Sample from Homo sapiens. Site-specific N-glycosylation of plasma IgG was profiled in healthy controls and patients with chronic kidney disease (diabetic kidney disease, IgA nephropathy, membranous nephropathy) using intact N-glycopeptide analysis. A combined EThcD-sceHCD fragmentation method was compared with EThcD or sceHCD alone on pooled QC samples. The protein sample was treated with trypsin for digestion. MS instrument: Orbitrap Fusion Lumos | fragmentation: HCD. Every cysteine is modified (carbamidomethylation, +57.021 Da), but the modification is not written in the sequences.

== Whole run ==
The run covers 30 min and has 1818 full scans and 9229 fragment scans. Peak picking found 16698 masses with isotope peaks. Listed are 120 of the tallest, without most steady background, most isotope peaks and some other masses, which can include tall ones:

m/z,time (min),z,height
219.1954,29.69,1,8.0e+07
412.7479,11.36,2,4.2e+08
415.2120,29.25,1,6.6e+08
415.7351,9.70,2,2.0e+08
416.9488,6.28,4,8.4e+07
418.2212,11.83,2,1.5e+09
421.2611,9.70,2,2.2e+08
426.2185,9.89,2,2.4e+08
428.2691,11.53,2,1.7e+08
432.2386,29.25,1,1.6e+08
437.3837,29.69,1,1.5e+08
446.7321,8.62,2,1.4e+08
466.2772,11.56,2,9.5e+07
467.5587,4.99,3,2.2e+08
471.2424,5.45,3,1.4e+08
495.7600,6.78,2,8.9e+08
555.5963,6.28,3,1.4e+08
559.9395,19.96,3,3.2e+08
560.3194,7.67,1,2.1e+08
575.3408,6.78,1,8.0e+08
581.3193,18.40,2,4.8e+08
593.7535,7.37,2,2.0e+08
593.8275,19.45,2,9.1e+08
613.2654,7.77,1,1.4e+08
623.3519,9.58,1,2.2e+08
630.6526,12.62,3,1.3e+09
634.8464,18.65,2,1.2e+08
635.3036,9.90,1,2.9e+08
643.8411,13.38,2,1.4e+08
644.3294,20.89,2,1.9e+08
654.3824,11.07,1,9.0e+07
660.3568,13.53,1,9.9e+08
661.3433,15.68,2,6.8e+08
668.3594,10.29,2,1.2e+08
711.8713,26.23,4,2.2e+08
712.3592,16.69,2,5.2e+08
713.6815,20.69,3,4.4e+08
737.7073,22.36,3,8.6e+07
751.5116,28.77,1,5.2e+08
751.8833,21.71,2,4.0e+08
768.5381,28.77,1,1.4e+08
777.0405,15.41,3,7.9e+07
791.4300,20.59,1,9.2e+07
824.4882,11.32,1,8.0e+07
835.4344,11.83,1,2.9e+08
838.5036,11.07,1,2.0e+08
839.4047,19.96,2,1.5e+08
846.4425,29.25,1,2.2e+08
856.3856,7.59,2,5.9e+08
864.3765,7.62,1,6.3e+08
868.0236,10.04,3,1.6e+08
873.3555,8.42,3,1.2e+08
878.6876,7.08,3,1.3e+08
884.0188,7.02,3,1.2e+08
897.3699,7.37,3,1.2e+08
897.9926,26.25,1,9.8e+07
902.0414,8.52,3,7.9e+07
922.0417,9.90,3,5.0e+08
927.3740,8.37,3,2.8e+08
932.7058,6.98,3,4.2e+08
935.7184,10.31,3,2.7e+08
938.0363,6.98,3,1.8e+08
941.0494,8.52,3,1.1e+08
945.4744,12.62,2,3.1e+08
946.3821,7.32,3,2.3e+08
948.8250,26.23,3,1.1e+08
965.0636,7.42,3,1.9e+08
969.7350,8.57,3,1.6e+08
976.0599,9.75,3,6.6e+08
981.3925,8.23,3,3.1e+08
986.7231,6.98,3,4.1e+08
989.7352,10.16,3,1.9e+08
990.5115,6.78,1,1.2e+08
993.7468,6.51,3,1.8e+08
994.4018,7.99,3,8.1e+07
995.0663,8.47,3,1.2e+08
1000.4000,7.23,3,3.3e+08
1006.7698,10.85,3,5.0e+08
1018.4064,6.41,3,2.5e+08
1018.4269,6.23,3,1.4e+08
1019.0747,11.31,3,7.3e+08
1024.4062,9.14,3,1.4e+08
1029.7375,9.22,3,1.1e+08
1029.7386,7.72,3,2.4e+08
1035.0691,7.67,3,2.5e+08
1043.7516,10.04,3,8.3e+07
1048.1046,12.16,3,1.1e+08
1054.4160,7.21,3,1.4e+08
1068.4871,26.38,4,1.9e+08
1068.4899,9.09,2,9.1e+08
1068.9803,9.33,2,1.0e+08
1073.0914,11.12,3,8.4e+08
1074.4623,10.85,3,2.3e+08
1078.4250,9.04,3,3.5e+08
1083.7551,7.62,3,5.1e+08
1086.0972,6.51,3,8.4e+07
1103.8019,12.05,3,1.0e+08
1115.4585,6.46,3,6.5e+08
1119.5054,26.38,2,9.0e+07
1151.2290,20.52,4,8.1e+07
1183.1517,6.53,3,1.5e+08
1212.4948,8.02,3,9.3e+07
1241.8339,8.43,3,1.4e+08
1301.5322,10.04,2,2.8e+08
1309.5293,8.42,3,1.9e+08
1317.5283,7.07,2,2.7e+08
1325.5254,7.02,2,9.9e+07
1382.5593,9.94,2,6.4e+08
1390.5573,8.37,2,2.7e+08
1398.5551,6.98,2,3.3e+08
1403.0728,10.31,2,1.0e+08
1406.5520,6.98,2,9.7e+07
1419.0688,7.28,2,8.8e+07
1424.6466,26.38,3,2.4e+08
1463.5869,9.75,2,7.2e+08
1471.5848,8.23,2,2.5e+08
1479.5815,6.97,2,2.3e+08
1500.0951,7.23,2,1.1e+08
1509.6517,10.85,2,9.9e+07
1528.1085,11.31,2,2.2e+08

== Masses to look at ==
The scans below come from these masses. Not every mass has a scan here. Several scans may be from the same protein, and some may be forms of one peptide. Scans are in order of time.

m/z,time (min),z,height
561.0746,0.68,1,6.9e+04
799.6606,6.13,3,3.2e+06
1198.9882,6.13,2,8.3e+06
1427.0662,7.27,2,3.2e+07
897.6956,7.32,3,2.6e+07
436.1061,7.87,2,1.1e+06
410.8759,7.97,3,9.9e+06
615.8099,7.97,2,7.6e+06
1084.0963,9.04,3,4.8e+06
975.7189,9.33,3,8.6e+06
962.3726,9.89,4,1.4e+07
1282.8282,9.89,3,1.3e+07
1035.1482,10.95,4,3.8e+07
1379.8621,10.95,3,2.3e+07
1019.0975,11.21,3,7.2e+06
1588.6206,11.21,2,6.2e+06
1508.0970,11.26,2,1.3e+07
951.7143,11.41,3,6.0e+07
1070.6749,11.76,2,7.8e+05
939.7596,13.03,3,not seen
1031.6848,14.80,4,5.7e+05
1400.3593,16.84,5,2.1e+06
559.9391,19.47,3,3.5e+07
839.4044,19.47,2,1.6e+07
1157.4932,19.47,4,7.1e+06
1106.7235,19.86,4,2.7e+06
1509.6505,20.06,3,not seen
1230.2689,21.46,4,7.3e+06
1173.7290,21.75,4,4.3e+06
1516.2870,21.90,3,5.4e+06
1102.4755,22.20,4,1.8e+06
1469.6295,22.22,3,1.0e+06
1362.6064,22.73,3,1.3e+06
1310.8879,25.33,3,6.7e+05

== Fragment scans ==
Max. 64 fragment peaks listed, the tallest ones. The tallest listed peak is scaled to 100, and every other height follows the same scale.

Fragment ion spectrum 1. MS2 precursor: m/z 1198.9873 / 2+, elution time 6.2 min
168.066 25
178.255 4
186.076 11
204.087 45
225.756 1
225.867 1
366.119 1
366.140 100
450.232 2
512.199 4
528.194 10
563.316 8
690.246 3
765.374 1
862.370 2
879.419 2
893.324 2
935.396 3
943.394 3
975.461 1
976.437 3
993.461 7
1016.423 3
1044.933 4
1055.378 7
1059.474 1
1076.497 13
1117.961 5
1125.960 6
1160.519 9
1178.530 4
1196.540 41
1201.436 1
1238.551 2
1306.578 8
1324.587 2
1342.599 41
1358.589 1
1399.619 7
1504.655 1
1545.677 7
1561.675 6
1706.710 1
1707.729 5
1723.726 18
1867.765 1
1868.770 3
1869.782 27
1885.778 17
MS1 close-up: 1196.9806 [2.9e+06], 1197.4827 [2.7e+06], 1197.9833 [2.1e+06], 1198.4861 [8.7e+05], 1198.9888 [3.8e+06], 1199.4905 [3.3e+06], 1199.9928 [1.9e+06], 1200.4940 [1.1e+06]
Sequence: N[Glycan:HexNAc3Hex4Fuc1]NSDISSTR (prob. 90%)
Matched peaks:
168.066	ox HexNAc-2H2O
186.076	ox HexNAc-H2O
204.087	ox HexNAc
366.140	ox HexHexNAc
450.232	y4
512.199	ox HexHexNAcFuc
528.194	ox Hex2HexNAc
563.316	y5
765.374	y7
862.370	Y4^2
879.419	y8
943.394	Y5^2
993.461	Y0
1196.540	Y1
1342.599	Y1+Fuc
1399.619	Y2
1545.677	Y2+Fuc
1561.675	Y3
1723.726	Y4
1885.778	Y5

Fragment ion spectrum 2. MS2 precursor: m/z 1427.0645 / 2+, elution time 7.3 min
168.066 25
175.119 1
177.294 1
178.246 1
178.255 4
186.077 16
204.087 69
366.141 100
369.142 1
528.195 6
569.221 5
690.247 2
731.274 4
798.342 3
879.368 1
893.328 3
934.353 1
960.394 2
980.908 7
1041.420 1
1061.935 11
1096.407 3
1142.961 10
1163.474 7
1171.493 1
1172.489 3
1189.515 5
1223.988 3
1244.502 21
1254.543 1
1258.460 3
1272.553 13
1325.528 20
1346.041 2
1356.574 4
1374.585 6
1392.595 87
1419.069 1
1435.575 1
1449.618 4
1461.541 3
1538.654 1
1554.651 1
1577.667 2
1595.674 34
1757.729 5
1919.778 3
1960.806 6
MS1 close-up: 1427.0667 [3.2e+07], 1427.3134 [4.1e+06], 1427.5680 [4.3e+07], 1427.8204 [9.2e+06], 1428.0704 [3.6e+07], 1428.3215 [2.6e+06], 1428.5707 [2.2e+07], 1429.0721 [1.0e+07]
Sequence: not identified

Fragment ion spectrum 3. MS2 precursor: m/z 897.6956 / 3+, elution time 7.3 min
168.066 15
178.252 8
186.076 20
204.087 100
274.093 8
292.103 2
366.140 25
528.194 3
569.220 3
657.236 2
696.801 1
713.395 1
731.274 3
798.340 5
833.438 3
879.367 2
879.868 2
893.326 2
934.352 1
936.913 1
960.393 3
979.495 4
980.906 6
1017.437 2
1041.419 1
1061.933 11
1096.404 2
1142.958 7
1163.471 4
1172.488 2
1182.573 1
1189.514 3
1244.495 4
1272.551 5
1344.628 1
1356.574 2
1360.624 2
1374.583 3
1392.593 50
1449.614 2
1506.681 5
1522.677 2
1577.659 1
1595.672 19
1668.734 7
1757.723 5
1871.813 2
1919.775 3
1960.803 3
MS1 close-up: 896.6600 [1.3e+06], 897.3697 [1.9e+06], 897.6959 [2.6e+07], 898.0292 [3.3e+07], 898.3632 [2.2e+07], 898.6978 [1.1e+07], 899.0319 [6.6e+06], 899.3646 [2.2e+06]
Sequence: no confident match

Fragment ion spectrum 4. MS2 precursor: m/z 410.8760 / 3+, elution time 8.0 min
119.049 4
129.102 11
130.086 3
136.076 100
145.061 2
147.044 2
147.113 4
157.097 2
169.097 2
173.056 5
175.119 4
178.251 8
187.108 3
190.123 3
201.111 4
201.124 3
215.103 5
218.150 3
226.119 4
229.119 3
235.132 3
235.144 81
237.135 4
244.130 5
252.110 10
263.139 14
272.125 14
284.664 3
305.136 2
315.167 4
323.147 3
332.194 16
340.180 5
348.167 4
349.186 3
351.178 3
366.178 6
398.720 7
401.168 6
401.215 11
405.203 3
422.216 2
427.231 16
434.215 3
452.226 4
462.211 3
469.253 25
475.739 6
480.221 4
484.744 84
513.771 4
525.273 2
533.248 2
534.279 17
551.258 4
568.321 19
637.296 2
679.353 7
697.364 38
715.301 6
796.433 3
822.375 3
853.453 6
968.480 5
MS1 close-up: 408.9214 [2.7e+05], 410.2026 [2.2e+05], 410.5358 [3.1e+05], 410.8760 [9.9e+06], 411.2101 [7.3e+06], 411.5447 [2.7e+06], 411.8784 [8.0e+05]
Sequence: YVDGVEVHNAK (prob. 99%)
Matched peaks:
129.102	y1-H2O
130.086	y1-NH3
136.076	immonium Y
145.061	internal DG-CO
147.113	y1
157.097	internal GV
173.056	internal DG
187.108	internal VD-CO
201.124	y2-NH3
215.103	internal VD
218.150	y2
229.119	internal VE
235.132	y4^2
235.144	a2
237.135	internal VH
252.110	internal HN
263.139	b2
272.125	internal VDG
284.664	y5^2
315.167	y3-NH3
323.147	internal HNA
332.194	y3
340.180	y6-H2O^2
348.167	internal EVH-H2O
349.186	y6^2
351.178	internal VHN
366.178	internal EVH
398.720	y7^2
401.168	internal DGVE
405.203	p-NH3^3
422.216	internal VHNA
427.231	y8^2
452.226	y4-NH3
469.253	y4
475.739	y9-H2O^2
480.221	internal EVHN
484.744	y9^2
525.273	y10-H2O^2
534.279	y10^2
568.321	y5
679.353	y6-H2O
697.364	y6
796.433	y7
853.453	y8
968.480	y9

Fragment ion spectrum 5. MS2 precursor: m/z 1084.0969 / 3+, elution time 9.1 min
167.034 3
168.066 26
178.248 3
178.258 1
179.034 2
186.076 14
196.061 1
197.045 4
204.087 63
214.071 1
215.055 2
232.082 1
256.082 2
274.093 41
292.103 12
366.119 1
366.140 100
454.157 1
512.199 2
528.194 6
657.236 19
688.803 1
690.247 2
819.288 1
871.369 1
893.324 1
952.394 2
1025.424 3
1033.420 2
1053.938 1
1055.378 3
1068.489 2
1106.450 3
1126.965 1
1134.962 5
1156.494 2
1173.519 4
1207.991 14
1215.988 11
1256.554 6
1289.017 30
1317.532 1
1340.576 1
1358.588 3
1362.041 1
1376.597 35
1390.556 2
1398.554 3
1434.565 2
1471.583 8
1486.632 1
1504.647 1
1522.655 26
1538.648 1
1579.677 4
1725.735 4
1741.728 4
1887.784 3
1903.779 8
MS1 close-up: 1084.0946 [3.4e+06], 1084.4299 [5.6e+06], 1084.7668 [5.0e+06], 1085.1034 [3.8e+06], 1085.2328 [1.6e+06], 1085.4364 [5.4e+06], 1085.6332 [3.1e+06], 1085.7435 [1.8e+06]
Sequence: none found

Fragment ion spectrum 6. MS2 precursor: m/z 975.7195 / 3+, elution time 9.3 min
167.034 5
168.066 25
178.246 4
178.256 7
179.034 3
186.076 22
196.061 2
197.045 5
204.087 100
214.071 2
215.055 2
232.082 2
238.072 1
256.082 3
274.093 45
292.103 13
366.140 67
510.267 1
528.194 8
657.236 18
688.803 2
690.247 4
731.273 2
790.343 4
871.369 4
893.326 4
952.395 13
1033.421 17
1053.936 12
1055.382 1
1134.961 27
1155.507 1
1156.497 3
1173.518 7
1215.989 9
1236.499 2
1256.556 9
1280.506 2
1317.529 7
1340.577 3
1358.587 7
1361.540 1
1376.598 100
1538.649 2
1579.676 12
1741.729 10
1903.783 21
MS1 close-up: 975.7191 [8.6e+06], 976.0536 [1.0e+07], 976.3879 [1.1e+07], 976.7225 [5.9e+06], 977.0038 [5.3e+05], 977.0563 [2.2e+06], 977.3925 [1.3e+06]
Sequence: no confident match

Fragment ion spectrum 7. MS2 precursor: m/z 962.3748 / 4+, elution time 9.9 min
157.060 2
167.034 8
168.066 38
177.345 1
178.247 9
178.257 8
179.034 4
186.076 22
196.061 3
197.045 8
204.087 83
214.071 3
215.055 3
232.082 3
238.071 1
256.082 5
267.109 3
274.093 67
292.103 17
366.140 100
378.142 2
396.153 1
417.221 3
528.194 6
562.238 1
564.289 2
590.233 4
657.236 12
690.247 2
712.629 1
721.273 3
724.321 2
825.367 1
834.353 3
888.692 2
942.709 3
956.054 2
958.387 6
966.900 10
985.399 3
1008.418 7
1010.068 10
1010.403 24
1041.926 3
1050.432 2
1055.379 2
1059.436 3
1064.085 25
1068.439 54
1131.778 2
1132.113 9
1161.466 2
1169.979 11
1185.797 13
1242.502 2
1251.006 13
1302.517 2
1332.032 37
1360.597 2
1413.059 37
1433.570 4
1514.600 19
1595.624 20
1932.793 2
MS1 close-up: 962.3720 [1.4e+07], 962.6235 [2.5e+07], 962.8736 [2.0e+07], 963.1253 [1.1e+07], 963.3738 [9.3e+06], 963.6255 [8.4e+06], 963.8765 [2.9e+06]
Sequence: HEEGHMLN[Glycan:HexNAc4Hex5NeuAc1]CTCFGQGR (prob. 90%)
Matched peaks:
168.066	ox HexNAc-2H2O
186.076	ox HexNAc-H2O
204.087	ox HexNAc
267.109	b2
274.093	ox NeuAc-H2O
292.103	ox NeuAc
366.140	ox HexHexNAc
378.142	b3-H2O
396.153	b3
417.221	y4
528.194	ox Hex2HexNAc
562.238	a5
564.289	y5
590.233	b5
657.236	ox HexHexNAcNeuAc
712.629	Y1^3
721.273	b6
724.321	y6
825.367	y7
834.353	b7
966.900	Y0^2
985.399	y8
1068.439	Y1^2
1169.979	Y2^2
1251.006	Y3^2
1332.032	Y4^2
1413.059	Y5^2
1932.793	Y0

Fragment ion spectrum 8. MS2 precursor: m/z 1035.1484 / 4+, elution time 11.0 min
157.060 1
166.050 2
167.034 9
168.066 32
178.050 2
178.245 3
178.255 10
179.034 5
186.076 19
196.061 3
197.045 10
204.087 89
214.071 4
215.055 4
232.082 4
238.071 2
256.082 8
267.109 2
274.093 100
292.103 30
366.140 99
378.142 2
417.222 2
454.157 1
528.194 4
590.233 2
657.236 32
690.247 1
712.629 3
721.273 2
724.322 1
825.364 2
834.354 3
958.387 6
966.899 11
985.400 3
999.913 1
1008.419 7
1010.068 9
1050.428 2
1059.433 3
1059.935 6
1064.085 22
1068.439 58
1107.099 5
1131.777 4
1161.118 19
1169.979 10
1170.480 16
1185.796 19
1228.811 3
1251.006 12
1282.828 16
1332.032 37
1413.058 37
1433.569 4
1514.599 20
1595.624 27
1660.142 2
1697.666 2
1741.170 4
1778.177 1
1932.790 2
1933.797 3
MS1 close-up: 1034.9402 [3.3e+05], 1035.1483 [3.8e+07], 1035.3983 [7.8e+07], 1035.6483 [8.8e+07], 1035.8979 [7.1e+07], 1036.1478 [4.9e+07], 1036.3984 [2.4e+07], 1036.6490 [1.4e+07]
Sequence: HEEGHMLN[Glycan:HexNAc4Hex5NeuAc2]CTCFGQGR (prob. 90%)
Matched peaks:
168.066	ox HexNAc-2H2O
186.076	ox HexNAc-H2O
204.087	ox HexNAc
267.109	b2
274.093	ox NeuAc-H2O
292.103	ox NeuAc
366.140	ox HexHexNAc
378.142	b3-H2O
417.222	y4
528.194	ox Hex2HexNAc
590.233	b5
657.236	ox HexHexNAcNeuAc
712.629	Y1^3
721.273	b6
724.322	y6
825.364	y7
834.354	b7
966.899	Y0^2
985.400	y8
1068.439	Y1^2
1169.979	Y2^2
1170.480	Y2^2 13C
1251.006	Y3^2
1332.032	Y4^2
1413.058	Y5^2
1932.790	Y0
1933.797	Y0 13C

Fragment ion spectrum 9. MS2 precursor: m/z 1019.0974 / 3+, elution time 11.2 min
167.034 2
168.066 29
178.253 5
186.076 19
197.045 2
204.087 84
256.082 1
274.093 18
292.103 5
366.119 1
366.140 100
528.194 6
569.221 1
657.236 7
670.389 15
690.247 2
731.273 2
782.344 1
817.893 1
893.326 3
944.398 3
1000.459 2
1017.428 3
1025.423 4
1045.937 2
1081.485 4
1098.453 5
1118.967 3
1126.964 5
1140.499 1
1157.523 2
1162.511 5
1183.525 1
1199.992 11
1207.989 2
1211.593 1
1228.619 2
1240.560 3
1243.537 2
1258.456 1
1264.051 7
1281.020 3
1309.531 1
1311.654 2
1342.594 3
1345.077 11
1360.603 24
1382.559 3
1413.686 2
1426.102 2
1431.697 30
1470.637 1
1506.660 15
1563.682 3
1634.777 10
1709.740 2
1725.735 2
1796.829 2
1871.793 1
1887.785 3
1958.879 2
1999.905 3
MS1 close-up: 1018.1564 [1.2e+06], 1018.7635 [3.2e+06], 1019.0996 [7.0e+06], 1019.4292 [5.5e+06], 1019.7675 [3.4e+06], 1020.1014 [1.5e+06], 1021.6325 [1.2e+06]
Sequence: no confident match

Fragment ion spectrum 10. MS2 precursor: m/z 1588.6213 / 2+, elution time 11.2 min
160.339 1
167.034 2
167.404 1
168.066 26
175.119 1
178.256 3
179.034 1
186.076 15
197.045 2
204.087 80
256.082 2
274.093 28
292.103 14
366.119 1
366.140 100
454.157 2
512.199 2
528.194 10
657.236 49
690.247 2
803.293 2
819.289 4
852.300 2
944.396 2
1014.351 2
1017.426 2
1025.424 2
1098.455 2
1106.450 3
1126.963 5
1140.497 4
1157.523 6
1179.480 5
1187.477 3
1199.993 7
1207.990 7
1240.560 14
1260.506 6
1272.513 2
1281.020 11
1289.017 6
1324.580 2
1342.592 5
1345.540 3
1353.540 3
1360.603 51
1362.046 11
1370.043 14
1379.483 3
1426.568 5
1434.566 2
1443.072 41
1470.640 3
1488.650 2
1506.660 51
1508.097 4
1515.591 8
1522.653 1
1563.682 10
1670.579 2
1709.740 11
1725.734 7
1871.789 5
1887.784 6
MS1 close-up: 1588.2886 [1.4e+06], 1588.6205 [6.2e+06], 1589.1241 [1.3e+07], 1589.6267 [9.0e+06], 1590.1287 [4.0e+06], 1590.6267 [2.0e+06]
Sequence: no confident match

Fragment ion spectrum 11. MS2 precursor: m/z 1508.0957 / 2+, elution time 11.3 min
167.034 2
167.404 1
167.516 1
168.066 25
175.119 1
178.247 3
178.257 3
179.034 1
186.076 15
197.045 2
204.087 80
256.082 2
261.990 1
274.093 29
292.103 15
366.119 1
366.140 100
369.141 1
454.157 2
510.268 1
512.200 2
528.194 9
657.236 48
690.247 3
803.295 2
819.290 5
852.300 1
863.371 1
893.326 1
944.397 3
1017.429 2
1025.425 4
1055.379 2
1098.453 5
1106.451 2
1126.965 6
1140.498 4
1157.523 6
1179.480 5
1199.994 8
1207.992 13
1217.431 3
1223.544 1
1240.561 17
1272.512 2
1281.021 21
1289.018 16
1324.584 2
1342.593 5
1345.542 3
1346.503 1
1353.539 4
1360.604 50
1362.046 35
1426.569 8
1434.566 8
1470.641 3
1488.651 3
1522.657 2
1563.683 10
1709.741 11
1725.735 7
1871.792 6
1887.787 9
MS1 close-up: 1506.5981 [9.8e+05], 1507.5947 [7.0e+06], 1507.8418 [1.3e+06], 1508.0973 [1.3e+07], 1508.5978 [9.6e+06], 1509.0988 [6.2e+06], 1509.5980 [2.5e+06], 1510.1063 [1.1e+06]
Sequence: EEQFN[Glycan:HexNAc3Hex5Fuc1NeuAc1]STFR via the M+1 peak (prob. 90%)
Matched peaks:
168.066	ox HexNAc-2H2O
175.119	y1
186.076	ox HexNAc-H2O
204.087	ox HexNAc
274.093	ox NeuAc-H2O
292.103	ox NeuAc
366.140	ox HexHexNAc
369.141	b3-H2O
510.268	y4
512.200	ox HexHexNAcFuc
528.194	ox Hex2HexNAc
657.236	ox HexHexNAcNeuAc
863.371	Y3^2
944.397	Y4^2
1025.425	Y5^2
1157.523	Y0
1360.604	Y1
1563.683	Y2
1709.741	Y2+Fuc
1725.735	Y3
1887.787	Y4

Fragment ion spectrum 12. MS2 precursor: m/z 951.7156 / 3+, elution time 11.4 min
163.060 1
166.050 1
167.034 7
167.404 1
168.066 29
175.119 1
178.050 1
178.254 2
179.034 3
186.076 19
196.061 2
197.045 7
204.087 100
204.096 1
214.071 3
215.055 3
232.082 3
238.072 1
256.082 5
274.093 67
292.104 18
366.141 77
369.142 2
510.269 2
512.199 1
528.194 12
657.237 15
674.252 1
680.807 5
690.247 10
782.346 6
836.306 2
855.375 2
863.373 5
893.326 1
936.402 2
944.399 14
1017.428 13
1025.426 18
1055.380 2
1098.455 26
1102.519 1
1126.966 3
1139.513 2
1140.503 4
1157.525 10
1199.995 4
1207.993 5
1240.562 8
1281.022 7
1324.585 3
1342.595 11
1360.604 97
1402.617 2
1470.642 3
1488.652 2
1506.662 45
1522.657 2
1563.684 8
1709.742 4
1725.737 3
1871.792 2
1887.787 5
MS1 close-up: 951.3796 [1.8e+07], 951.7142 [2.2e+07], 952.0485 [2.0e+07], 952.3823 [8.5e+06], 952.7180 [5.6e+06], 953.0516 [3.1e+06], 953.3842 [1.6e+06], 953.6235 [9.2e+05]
Sequence: EEQFN[Glycan:HexNAc3Hex4Fuc1NeuAc1]STFR via the M+1 peak (prob. 90%)
Matched peaks:
168.066	ox HexNAc-2H2O
175.119	y1
186.076	ox HexNAc-H2O
204.087	ox HexNAc
274.093	ox NeuAc-H2O
292.104	ox NeuAc
366.141	ox HexHexNAc
369.142	b3-H2O
510.269	y4
512.199	ox HexHexNAcFuc
528.194	ox Hex2HexNAc
657.237	ox HexHexNAcNeuAc
680.807	Y1^2
782.346	Y2^2
855.375	Y2+Fuc^2
863.373	Y3^2
944.399	Y4^2
1025.426	Y5^2
1157.525	Y0
1360.604	Y1
1506.662	Y1+Fuc
1563.684	Y2
1709.742	Y2+Fuc
1725.737	Y3
1887.787	Y4

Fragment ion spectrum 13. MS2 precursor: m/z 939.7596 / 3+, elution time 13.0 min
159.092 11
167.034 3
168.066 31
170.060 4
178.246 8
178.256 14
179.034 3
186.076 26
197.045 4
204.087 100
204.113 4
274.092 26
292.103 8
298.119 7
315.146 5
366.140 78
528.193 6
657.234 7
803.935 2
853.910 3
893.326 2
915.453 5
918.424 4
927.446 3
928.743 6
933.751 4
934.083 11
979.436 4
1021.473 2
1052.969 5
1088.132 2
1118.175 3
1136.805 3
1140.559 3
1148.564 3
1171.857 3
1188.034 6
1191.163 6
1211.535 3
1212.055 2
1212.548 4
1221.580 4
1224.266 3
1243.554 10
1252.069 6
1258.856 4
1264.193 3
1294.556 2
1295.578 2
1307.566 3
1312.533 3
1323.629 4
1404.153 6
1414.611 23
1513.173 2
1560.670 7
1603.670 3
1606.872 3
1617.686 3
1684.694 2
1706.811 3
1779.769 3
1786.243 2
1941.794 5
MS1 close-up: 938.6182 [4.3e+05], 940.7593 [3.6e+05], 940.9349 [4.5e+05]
Sequence: WQQGNVFSCSVM[Oxidation]HEALHNHYTQK (prob. 35%); else another sequence or form (prob. 65%)
Matched peaks:
159.092	immonium W
298.119	b2-NH3
315.146	b2
918.424	p-CH4SO^3
927.446	y7
933.751	p-H2O^3
934.083	p-NH3^3
979.436	y16^2
1052.969	y17^2
1188.034	y20^2
1243.554	y21-NH3^2
1252.069	y21^2

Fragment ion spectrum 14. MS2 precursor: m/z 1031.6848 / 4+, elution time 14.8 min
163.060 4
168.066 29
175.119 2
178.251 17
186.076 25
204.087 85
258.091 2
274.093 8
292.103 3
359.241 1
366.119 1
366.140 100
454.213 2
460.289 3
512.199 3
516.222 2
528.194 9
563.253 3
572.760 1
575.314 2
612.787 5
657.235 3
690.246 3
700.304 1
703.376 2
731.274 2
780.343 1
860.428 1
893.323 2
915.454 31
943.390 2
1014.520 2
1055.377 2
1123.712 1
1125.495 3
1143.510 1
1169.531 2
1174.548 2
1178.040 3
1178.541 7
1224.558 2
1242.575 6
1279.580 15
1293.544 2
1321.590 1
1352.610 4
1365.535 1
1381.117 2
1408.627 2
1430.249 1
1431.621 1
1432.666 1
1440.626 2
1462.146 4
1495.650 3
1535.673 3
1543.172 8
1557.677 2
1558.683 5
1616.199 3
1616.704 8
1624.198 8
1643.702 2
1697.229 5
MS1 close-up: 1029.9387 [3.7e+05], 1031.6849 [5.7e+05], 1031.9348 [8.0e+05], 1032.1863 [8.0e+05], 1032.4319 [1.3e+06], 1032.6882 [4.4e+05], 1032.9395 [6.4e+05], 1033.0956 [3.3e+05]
Sequence: GLTFQQNASSM[Oxidation]CVPDQDTAIR, glycosylated (about 1769 Da of glycan, composition uncertain) (prob. 90%)
Matched peaks:
168.066	ox HexNAc-2H2O
175.119	y1
186.076	ox HexNAc-H2O
204.087	ox HexNAc
359.241	y3
366.140	ox HexHexNAc
460.289	y4
512.199	ox HexHexNAcFuc
528.194	ox Hex2HexNAc
575.314	y5
703.376	y6
860.428	b8
915.454	y8
1014.520	y9
1174.548	y10
1178.040	Y0^2
1178.541	Y0^2 13C
1279.580	Y1^2
1321.590	y11
1352.610	Y1+Fuc^2
1381.117	Y2^2
1408.627	y12
1440.626	b13
1462.146	Y3^2
1495.650	y13
1543.172	Y4^2
1624.198	Y5^2

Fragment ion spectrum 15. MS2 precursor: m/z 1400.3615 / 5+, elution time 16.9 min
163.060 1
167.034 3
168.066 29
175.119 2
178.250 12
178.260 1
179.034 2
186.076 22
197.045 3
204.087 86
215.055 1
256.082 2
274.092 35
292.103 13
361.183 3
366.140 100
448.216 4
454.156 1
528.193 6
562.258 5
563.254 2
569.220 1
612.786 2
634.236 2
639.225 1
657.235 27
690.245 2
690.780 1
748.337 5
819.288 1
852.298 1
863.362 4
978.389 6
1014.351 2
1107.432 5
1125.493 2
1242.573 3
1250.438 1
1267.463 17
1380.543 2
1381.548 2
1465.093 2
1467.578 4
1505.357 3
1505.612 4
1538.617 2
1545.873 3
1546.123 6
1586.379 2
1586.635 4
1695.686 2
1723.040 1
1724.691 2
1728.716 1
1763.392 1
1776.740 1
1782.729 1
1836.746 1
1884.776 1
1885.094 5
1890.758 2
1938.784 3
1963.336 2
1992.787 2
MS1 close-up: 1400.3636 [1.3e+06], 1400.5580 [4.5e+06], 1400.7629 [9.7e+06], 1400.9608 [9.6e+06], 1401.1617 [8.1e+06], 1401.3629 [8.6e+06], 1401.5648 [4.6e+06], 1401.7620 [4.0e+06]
Sequence: unknown

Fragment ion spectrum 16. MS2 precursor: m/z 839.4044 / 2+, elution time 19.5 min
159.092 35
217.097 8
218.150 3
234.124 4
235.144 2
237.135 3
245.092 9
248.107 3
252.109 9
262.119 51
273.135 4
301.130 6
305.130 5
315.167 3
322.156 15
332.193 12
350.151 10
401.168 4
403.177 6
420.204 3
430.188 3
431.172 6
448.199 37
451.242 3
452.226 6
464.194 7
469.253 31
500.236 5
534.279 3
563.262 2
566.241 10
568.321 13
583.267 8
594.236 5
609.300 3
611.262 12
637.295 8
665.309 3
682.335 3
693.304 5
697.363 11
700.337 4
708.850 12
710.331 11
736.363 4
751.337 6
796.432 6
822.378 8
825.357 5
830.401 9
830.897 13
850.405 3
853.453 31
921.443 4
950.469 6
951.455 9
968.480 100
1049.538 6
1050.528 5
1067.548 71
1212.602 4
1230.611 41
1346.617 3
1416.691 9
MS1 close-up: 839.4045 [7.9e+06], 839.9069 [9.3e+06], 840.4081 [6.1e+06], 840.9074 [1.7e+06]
Relative to scan 4, this peptide measures about 447.19 Da heavier. Shared peaks include scan 4's y3, y4, y5, y6, y7, y8, y9 and y10^2. Moved by the same mass: that scan's b2 to 710.331 (b5 here).
Sequence: FNWYVDGVEVHNAK (prob. 99%)
Matched peaks:
159.092	immonium W
218.150	y2
234.124	a2
237.135	internal VH
245.092	b2-NH3
252.109	internal HN
262.119	b2
273.135	internal NW-CO
301.130	internal NW
315.167	y3-NH3
322.156	internal WY-CO
332.193	y3
350.151	internal WY
401.168	internal DGVE
420.204	a3
430.188	b3-H2O
431.172	b3-NH3
448.199	b3
451.242	y4-H2O
452.226	y4-NH3
464.194	internal NWY
469.253	y4
534.279	y10^2
563.262	internal NWYV
568.321	y5
583.267	a4
594.236	b4-NH3
611.262	b4
682.335	a5
693.304	b5-NH3
697.363	y6
700.337	y12-NH3^2
708.850	y12^2
710.331	b5
796.432	y7
825.357	b6
830.401	p-H2O^2
830.897	p-NH3^2
853.453	y8
950.469	y9-H2O
951.455	y9-NH3
968.480	y9
1049.538	y10-H2O
1050.528	y10-NH3
1067.548	y10
1212.602	y11-H2O
1230.611	y11
1346.617	b11
1416.691	y12

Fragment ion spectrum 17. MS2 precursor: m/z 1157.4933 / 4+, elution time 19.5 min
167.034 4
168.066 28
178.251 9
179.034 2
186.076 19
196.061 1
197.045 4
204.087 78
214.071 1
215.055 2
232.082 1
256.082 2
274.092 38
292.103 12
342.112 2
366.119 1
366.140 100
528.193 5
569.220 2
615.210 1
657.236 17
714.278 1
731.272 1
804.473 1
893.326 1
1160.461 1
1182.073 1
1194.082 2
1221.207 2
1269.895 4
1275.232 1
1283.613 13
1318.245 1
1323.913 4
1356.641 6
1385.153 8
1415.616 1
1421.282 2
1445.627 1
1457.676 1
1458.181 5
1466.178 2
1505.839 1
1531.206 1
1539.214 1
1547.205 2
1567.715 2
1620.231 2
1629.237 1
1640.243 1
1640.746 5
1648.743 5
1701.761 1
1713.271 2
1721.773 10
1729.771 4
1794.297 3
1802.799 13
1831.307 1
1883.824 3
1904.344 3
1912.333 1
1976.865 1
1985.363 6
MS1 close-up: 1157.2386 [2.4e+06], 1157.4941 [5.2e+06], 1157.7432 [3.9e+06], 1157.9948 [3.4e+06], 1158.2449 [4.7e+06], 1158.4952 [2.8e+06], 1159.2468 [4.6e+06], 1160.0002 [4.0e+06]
Sequence: LAGKPTHVN[Glycan:HexNAc5Hex5Fuc1NeuAc1]VSVVM[Oxidation]AEVDGTCY via the M+1 peak (prob. 90%)
Matched peaks:
168.066	ox HexNAc-2H2O
186.076	ox HexNAc-H2O
204.087	ox HexNAc
274.092	ox NeuAc-H2O
292.103	ox NeuAc
342.112	y2
366.140	ox HexHexNAc
528.193	ox Hex2HexNAc
615.210	y5
657.236	ox HexHexNAcNeuAc
714.278	y6
804.473	b8
1160.461	y10
1182.073	Y0^2
1283.613	Y1^2
1356.641	Y1+Fuc^2
1385.153	Y2^2
1445.627	y13
1458.181	Y2+Fuc^2
1466.178	Y3^2
1547.205	Y4^2
1640.746	y15-H2O
1976.865	y18-NH3

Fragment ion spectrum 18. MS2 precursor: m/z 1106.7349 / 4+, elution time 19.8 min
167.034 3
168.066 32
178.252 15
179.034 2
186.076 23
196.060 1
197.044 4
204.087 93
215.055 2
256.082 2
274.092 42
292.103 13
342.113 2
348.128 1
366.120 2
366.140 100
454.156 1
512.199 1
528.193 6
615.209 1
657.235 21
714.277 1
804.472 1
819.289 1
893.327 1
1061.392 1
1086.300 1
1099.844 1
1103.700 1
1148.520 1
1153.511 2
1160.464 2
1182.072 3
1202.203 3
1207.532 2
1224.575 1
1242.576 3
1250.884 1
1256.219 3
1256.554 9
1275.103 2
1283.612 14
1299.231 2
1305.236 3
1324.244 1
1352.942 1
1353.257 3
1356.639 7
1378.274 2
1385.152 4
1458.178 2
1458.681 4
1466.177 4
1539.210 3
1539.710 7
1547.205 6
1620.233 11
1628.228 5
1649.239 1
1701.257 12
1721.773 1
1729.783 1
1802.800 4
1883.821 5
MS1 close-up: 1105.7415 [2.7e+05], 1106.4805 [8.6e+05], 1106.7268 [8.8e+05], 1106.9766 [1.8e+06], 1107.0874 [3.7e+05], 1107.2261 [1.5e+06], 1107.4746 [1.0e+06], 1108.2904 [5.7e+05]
Sequence: LAGKPTHVNVSVVM[Oxidation]AEVDGTCY carrying about 2061 Da of N-glycan of unsettled composition (prob. 90%)
Matched peaks:
168.066	ox HexNAc-2H2O
186.076	ox HexNAc-H2O
204.087	ox HexNAc
342.113	y2
366.140	ox HexHexNAc
512.199	ox HexHexNAcFuc
528.193	ox Hex2HexNAc
615.209	y5
714.277	y6
804.472	b8
1061.392	y9
1160.464	y10
1182.072	Y0^2
1283.612	Y1^2
1356.639	Y1+Fuc^2
1385.152	Y2^2
1458.178	Y2+Fuc^2
1458.681	Y2+Fuc^2 13C
1466.177	Y3^2
1547.205	Y4^2
1628.228	Y5^2

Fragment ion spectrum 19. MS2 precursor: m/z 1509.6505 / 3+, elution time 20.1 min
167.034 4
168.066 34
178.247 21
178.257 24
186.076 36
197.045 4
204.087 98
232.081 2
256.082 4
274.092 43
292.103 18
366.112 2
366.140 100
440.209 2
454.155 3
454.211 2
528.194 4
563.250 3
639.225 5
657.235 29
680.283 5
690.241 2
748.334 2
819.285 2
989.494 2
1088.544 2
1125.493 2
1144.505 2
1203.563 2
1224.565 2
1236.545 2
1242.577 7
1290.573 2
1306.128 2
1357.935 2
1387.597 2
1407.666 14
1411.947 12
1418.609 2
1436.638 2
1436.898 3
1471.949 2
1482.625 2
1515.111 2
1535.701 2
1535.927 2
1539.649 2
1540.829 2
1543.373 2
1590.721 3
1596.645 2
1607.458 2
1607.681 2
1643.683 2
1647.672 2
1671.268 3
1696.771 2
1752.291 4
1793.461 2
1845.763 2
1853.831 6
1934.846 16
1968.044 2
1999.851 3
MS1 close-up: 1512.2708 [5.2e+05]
Sequence: LGHCPDPVLVNGEFSSSGPVN[Glycan:HexNAc4Hex5NeuAc1]VSDK via the M+2 peak (prob. 90%)
Matched peaks:
168.066	ox HexNAc-2H2O
186.076	ox HexNAc-H2O
204.087	ox HexNAc
274.092	ox NeuAc-H2O
292.103	ox NeuAc
366.140	ox HexHexNAc
528.194	ox Hex2HexNAc
657.235	ox HexHexNAcNeuAc
680.283	b6
989.494	b9
1088.544	b10
1224.565	b24-NH3^2
1242.577	b12-NH3
1306.128	Y0^2
1407.666	Y1^2
1535.701	b14
1671.268	Y4^2
1752.291	Y5^2
1853.831	b18

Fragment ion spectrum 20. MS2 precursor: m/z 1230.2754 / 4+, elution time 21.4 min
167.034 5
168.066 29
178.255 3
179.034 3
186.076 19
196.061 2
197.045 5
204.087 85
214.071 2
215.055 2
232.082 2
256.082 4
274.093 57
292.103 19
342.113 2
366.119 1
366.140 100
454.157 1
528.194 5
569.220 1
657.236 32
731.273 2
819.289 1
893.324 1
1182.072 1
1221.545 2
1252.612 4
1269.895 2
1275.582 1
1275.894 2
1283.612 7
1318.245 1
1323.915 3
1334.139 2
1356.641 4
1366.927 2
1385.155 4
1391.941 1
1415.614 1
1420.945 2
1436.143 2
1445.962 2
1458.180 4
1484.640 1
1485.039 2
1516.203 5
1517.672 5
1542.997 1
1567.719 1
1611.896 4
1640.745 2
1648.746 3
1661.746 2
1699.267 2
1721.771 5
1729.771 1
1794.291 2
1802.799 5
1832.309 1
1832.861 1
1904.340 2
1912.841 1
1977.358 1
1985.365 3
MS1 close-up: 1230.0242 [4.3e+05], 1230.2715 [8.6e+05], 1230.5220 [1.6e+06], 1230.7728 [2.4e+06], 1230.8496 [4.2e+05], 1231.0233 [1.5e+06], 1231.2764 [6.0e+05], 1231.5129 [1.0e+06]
Sequence: none found

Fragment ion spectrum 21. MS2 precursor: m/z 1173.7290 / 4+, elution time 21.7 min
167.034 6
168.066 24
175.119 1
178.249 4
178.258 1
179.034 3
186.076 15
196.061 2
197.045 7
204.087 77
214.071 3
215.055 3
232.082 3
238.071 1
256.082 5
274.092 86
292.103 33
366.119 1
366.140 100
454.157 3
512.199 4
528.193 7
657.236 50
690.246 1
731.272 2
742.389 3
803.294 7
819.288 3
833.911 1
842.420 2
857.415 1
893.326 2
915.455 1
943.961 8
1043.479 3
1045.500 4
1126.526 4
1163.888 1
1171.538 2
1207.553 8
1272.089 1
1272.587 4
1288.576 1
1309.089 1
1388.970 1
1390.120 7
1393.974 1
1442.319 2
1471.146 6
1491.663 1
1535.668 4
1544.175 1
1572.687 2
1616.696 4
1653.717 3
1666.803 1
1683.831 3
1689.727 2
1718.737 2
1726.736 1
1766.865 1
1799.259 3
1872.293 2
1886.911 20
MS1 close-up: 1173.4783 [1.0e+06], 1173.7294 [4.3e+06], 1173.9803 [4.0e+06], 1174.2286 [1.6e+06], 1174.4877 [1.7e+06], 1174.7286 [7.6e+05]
Sequence: LAN[Glycan:HexNAc5Hex6Fuc1NeuAc3]LTQGEDQYYLR via the M+1 peak (prob. 90%)
Matched peaks:
168.066	ox HexNAc-2H2O
175.119	y1
186.076	ox HexNAc-H2O
204.087	ox HexNAc
274.092	ox NeuAc-H2O
292.103	ox NeuAc
366.140	ox HexHexNAc
512.199	ox HexHexNAcFuc
528.193	ox Hex2HexNAc
657.236	ox HexHexNAcNeuAc
742.389	y5
842.420	Y0^2
857.415	y6
943.961	Y1^2
1043.479	y8
1045.500	Y2^2
1126.526	Y3^2
1171.538	y9
1207.553	Y4^2
1272.587	y10
1288.576	Y5^2
1683.831	Y0
1886.911	Y1

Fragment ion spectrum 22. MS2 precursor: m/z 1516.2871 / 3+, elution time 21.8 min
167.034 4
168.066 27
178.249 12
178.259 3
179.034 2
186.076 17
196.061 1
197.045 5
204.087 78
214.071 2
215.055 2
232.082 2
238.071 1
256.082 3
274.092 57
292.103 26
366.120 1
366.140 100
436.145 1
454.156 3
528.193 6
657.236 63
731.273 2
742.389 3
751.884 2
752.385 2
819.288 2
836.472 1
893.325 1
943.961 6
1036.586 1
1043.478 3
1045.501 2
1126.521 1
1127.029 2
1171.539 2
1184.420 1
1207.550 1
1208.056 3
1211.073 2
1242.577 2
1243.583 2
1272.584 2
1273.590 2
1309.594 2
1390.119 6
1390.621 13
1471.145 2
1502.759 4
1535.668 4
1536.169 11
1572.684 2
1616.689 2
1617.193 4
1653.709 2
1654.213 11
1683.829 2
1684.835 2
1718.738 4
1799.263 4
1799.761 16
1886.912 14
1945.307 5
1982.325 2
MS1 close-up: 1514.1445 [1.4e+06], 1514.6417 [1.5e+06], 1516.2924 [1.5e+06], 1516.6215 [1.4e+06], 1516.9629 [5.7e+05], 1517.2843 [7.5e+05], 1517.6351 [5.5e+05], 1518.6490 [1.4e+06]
Sequence: LAN[Glycan:HexNAc5Hex6NeuAc3]LTQGEDQYYLR via the M+2 peak (prob. 90%)
Matched peaks:
168.066	ox HexNAc-2H2O
186.076	ox HexNAc-H2O
204.087	ox HexNAc
274.092	ox NeuAc-H2O
292.103	ox NeuAc
366.140	ox HexHexNAc
528.193	ox Hex2HexNAc
657.236	ox HexHexNAcNeuAc
742.389	y5
943.961	Y1^2
1043.478	y8
1045.501	Y2^2
1126.521	Y3^2
1127.029	Y3^2 13C
1171.539	y9
1207.550	Y4^2
1208.056	Y4^2 13C
1272.584	y10
1273.590	y10 13C
1683.829	Y0
1684.835	Y0 13C
1886.912	Y1

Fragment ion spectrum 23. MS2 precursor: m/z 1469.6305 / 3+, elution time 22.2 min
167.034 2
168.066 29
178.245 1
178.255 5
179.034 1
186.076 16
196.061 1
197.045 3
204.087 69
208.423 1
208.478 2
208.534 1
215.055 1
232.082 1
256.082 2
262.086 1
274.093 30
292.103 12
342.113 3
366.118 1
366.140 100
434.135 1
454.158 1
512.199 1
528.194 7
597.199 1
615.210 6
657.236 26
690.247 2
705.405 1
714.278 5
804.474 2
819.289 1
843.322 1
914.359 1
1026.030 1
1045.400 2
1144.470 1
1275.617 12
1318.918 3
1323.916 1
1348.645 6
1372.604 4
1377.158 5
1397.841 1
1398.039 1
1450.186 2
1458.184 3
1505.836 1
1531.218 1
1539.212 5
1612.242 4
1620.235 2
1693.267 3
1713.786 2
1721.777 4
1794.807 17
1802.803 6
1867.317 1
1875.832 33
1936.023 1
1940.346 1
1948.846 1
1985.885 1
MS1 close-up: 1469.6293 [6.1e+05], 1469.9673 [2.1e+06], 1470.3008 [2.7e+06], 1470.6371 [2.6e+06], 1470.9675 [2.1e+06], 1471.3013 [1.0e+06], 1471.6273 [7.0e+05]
Sequence: LAGKPTHVN[Glycan:HexNAc4Hex5Fuc1NeuAc1]VSVVMAEVDGTCY (prob. 90%)
Matched peaks:
168.066	ox HexNAc-2H2O
186.076	ox HexNAc-H2O
204.087	ox HexNAc
262.086	internal TC
274.093	ox NeuAc-H2O
292.103	ox NeuAc
342.113	y2
366.140	ox HexHexNAc
434.135	internal DGTC
512.199	ox HexHexNAcFuc
528.194	ox Hex2HexNAc
597.199	y5-H2O
615.210	y5
657.236	ox HexHexNAcNeuAc
705.405	b7
714.278	y6
804.474	b8
843.322	y7
914.359	y8
1045.400	y9
1144.470	y10
1275.617	Y1^2
1348.645	Y1+Fuc^2
1377.158	Y2^2
1450.186	Y2+Fuc^2
1458.184	Y3^2
1539.212	Y4^2
1620.235	Y5^2

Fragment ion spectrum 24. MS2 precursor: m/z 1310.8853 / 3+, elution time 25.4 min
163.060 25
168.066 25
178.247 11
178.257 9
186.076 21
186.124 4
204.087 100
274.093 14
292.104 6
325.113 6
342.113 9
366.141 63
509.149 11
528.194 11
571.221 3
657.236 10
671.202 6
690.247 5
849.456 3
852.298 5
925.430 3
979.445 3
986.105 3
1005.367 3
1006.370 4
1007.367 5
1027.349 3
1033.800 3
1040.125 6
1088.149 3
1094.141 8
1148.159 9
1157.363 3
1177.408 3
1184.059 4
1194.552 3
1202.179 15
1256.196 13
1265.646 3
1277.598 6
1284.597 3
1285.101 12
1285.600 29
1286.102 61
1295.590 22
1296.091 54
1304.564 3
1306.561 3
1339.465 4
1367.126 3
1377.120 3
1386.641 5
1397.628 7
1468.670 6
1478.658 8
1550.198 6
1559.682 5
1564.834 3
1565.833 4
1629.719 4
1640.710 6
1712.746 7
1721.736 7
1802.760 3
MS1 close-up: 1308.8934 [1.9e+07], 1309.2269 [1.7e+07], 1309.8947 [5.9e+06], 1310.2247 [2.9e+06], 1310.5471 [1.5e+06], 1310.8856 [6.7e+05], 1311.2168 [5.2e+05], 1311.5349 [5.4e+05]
Sequence: no reliable match

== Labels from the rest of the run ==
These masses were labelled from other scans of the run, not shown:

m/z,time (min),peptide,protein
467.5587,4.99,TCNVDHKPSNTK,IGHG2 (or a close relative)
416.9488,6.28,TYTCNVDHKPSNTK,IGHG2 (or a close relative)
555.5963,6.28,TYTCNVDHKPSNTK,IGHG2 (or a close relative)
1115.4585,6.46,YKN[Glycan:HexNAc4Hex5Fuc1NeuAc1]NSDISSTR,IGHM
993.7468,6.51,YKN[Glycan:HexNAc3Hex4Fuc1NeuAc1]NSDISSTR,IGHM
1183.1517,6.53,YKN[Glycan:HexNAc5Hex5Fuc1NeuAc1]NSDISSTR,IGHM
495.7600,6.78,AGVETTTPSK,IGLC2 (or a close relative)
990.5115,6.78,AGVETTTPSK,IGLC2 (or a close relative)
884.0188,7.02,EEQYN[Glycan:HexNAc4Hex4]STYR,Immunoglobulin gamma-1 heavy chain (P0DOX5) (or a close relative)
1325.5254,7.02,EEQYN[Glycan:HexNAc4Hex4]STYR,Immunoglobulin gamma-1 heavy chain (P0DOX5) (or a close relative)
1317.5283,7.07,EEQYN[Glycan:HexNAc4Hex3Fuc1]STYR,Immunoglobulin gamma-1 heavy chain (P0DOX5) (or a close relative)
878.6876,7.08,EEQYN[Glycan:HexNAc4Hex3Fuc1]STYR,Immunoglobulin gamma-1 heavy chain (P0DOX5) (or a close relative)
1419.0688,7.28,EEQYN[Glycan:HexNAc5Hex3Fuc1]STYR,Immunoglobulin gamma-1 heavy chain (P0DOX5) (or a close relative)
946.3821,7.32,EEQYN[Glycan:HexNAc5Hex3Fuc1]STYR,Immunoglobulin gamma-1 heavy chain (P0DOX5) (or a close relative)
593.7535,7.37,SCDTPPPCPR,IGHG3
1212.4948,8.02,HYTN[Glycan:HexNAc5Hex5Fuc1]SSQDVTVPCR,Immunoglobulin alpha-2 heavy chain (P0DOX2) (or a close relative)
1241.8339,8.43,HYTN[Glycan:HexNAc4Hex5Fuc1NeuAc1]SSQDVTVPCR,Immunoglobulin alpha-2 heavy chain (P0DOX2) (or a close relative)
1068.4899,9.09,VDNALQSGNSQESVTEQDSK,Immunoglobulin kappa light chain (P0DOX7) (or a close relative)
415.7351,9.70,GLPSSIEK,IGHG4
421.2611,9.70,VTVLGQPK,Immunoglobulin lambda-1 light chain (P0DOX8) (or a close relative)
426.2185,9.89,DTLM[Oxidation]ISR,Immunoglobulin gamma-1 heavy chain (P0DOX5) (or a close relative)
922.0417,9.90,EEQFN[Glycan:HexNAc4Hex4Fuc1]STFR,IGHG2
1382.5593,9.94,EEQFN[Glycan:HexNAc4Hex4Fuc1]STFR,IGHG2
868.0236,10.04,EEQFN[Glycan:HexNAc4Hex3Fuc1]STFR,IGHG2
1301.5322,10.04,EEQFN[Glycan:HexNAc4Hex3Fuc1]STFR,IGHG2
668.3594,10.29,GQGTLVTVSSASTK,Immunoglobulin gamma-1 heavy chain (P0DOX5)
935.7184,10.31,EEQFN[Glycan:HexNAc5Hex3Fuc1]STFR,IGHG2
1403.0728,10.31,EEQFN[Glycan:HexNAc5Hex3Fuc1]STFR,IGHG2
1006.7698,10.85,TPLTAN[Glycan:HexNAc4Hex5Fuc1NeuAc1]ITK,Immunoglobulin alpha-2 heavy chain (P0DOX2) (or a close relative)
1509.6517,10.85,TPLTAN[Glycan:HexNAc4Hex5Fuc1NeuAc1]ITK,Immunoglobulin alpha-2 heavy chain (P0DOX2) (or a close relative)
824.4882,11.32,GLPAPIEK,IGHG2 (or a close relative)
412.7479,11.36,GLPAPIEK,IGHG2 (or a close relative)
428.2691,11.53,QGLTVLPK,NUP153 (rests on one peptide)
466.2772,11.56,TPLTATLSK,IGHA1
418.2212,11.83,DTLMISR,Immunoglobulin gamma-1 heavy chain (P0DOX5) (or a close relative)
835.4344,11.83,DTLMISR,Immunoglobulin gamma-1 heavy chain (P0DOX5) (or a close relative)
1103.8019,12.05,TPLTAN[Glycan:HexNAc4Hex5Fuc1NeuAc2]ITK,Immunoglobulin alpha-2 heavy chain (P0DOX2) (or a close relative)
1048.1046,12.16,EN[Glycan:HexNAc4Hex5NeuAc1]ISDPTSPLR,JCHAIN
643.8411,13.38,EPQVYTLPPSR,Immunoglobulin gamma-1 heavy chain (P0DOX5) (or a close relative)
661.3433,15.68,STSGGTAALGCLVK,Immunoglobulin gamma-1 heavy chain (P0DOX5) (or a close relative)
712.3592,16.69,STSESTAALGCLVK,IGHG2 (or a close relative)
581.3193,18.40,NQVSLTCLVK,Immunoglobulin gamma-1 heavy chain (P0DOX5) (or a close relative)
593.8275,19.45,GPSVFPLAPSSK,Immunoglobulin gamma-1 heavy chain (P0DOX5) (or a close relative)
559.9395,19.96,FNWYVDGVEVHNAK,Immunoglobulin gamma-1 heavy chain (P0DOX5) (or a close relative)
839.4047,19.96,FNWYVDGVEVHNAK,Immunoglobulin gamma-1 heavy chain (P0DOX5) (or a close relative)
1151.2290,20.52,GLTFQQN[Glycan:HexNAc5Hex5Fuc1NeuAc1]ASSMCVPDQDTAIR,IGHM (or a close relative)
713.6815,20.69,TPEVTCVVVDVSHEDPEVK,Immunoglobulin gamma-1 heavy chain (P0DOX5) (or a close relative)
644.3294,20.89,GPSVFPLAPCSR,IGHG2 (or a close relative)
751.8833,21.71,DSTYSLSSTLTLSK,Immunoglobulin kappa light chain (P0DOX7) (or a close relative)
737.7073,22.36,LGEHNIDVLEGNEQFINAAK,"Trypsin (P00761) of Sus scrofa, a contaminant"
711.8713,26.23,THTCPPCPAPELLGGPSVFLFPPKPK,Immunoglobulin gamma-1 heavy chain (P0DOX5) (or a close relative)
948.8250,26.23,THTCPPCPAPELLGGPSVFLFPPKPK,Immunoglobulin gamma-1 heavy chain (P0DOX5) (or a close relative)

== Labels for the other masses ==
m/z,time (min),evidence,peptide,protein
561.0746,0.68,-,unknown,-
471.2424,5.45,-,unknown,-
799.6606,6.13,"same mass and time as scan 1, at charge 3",N[Glycan:HexNAc3Hex4Fuc1]NSDISSTR,IGHM
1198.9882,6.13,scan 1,N[Glycan:HexNAc3Hex4Fuc1]NSDISSTR,IGHM
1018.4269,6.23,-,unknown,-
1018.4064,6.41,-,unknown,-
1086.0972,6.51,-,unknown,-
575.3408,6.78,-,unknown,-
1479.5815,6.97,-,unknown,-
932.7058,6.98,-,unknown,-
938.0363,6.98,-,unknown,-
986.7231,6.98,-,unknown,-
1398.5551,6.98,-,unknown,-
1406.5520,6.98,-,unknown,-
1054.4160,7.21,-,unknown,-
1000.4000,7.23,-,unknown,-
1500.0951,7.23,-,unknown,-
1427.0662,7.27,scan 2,unknown,-
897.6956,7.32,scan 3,unknown,-
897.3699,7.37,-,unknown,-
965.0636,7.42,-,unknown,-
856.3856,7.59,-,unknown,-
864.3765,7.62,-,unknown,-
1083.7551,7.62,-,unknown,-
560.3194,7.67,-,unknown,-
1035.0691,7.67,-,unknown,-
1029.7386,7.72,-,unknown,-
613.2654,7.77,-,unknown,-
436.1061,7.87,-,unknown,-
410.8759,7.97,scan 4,YVDGVEVHNAK,Immunoglobulin gamma-1 heavy chain (P0DOX5) (or a close relative)
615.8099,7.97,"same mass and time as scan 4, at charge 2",YVDGVEVHNAK,Immunoglobulin gamma-1 heavy chain (P0DOX5) (or a close relative)
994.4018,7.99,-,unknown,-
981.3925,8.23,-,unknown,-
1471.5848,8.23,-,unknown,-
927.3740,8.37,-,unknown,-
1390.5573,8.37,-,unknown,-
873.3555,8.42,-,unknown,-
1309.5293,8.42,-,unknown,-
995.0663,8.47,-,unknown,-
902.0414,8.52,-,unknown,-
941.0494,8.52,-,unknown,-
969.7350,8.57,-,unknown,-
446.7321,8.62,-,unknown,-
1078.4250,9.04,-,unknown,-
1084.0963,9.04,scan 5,unknown,-
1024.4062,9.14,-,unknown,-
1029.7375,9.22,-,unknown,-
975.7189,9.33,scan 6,unknown,-
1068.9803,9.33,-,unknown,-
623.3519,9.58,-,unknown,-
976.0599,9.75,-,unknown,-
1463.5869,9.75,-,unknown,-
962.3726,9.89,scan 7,HEEGHMLN[Glycan:HexNAc4Hex5NeuAc1]CTCFGQGR,FN1
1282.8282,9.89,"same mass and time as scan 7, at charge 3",HEEGHMLN[Glycan:HexNAc4Hex5NeuAc1]CTCFGQGR,FN1
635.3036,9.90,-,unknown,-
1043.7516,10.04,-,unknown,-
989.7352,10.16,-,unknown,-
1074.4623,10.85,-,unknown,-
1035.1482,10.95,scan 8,HEEGHMLN[Glycan:HexNAc4Hex5NeuAc2]CTCFGQGR,FN1
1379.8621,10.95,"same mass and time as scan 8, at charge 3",HEEGHMLN[Glycan:HexNAc4Hex5NeuAc2]CTCFGQGR,FN1
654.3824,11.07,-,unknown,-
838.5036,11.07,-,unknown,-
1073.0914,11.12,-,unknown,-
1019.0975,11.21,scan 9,unknown,-
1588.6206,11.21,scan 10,unknown,-
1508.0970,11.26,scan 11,EEQFN[Glycan:HexNAc3Hex5Fuc1NeuAc1]STFR via the M+1 peak,IGHG2
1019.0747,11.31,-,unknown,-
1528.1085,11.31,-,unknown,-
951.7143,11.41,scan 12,EEQFN[Glycan:HexNAc3Hex4Fuc1NeuAc1]STFR via the M+1 peak,IGHG2
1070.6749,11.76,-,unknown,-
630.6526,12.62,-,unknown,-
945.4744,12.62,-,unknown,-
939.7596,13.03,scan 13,WQQGNVFSCSVM[Oxidation]HEALHNHYTQK (only a guess),"Immunoglobulin gamma-1 heavy chain (P0DOX5) (or a close relative), if the peptide is right"
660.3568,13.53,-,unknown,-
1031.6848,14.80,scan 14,"GLTFQQNASSM[Oxidation]CVPDQDTAIR, glycosylated (about 1769 Da of glycan, composition uncertain)",IGHM (or a close relative)
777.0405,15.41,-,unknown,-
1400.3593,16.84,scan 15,unknown,-
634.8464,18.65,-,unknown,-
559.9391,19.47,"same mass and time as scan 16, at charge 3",FNWYVDGVEVHNAK,Immunoglobulin gamma-1 heavy chain (P0DOX5) (or a close relative)
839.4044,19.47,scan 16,FNWYVDGVEVHNAK,Immunoglobulin gamma-1 heavy chain (P0DOX5) (or a close relative)
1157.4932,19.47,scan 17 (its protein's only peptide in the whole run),LAGKPTHVN[Glycan:HexNAc5Hex5Fuc1NeuAc1]VSVVM[Oxidation]AEVDGTCY via the M+1 peak,IGHA1 (rests on one peptide)
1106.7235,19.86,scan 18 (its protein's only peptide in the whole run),"LAGKPTHVNVSVVM[Oxidation]AEVDGTCY, glycosylated (about 2061 Da of glycan, composition uncertain)",IGHA1 (rests on one peptide)
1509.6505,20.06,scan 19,LGHCPDPVLVNGEFSSSGPVN[Glycan:HexNAc4Hex5NeuAc1]VSDK via the M+2 peak,C4BPB
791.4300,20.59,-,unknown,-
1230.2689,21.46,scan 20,unknown,-
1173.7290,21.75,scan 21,LAN[Glycan:HexNAc5Hex6Fuc1NeuAc3]LTQGEDQYYLR via the M+1 peak,CLU
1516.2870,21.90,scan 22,LAN[Glycan:HexNAc5Hex6NeuAc3]LTQGEDQYYLR via the M+2 peak,CLU
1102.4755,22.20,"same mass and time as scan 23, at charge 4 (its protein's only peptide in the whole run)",LAGKPTHVN[Glycan:HexNAc4Hex5Fuc1NeuAc1]VSVVMAEVDGTCY,IGHA1 (rests on one peptide)
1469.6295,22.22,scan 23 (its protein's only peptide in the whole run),LAGKPTHVN[Glycan:HexNAc4Hex5Fuc1NeuAc1]VSVVMAEVDGTCY,IGHA1 (rests on one peptide)
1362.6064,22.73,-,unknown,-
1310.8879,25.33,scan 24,unknown,-
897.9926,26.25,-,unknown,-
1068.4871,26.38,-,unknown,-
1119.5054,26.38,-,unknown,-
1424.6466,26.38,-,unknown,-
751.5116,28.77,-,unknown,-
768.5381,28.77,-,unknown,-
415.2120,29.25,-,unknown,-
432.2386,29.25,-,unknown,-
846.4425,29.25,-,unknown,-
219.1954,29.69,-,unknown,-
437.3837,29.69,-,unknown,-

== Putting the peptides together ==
- Scans 1 and 14: 2 peptides of Immunoglobulin heavy constant mu (IGHM, P01871). These scans cover residues 46-54 and 203-223 of its 474 residues. 1 of the peptides could also come from a close relative.
- Scans 4 and 16: 2 peptides of Immunoglobulin gamma-1 heavy chain (P0DOX5). These scans cover residues 277-290 of its 449 residues. Each could also come from a close relative. Scan 13 may belong here too.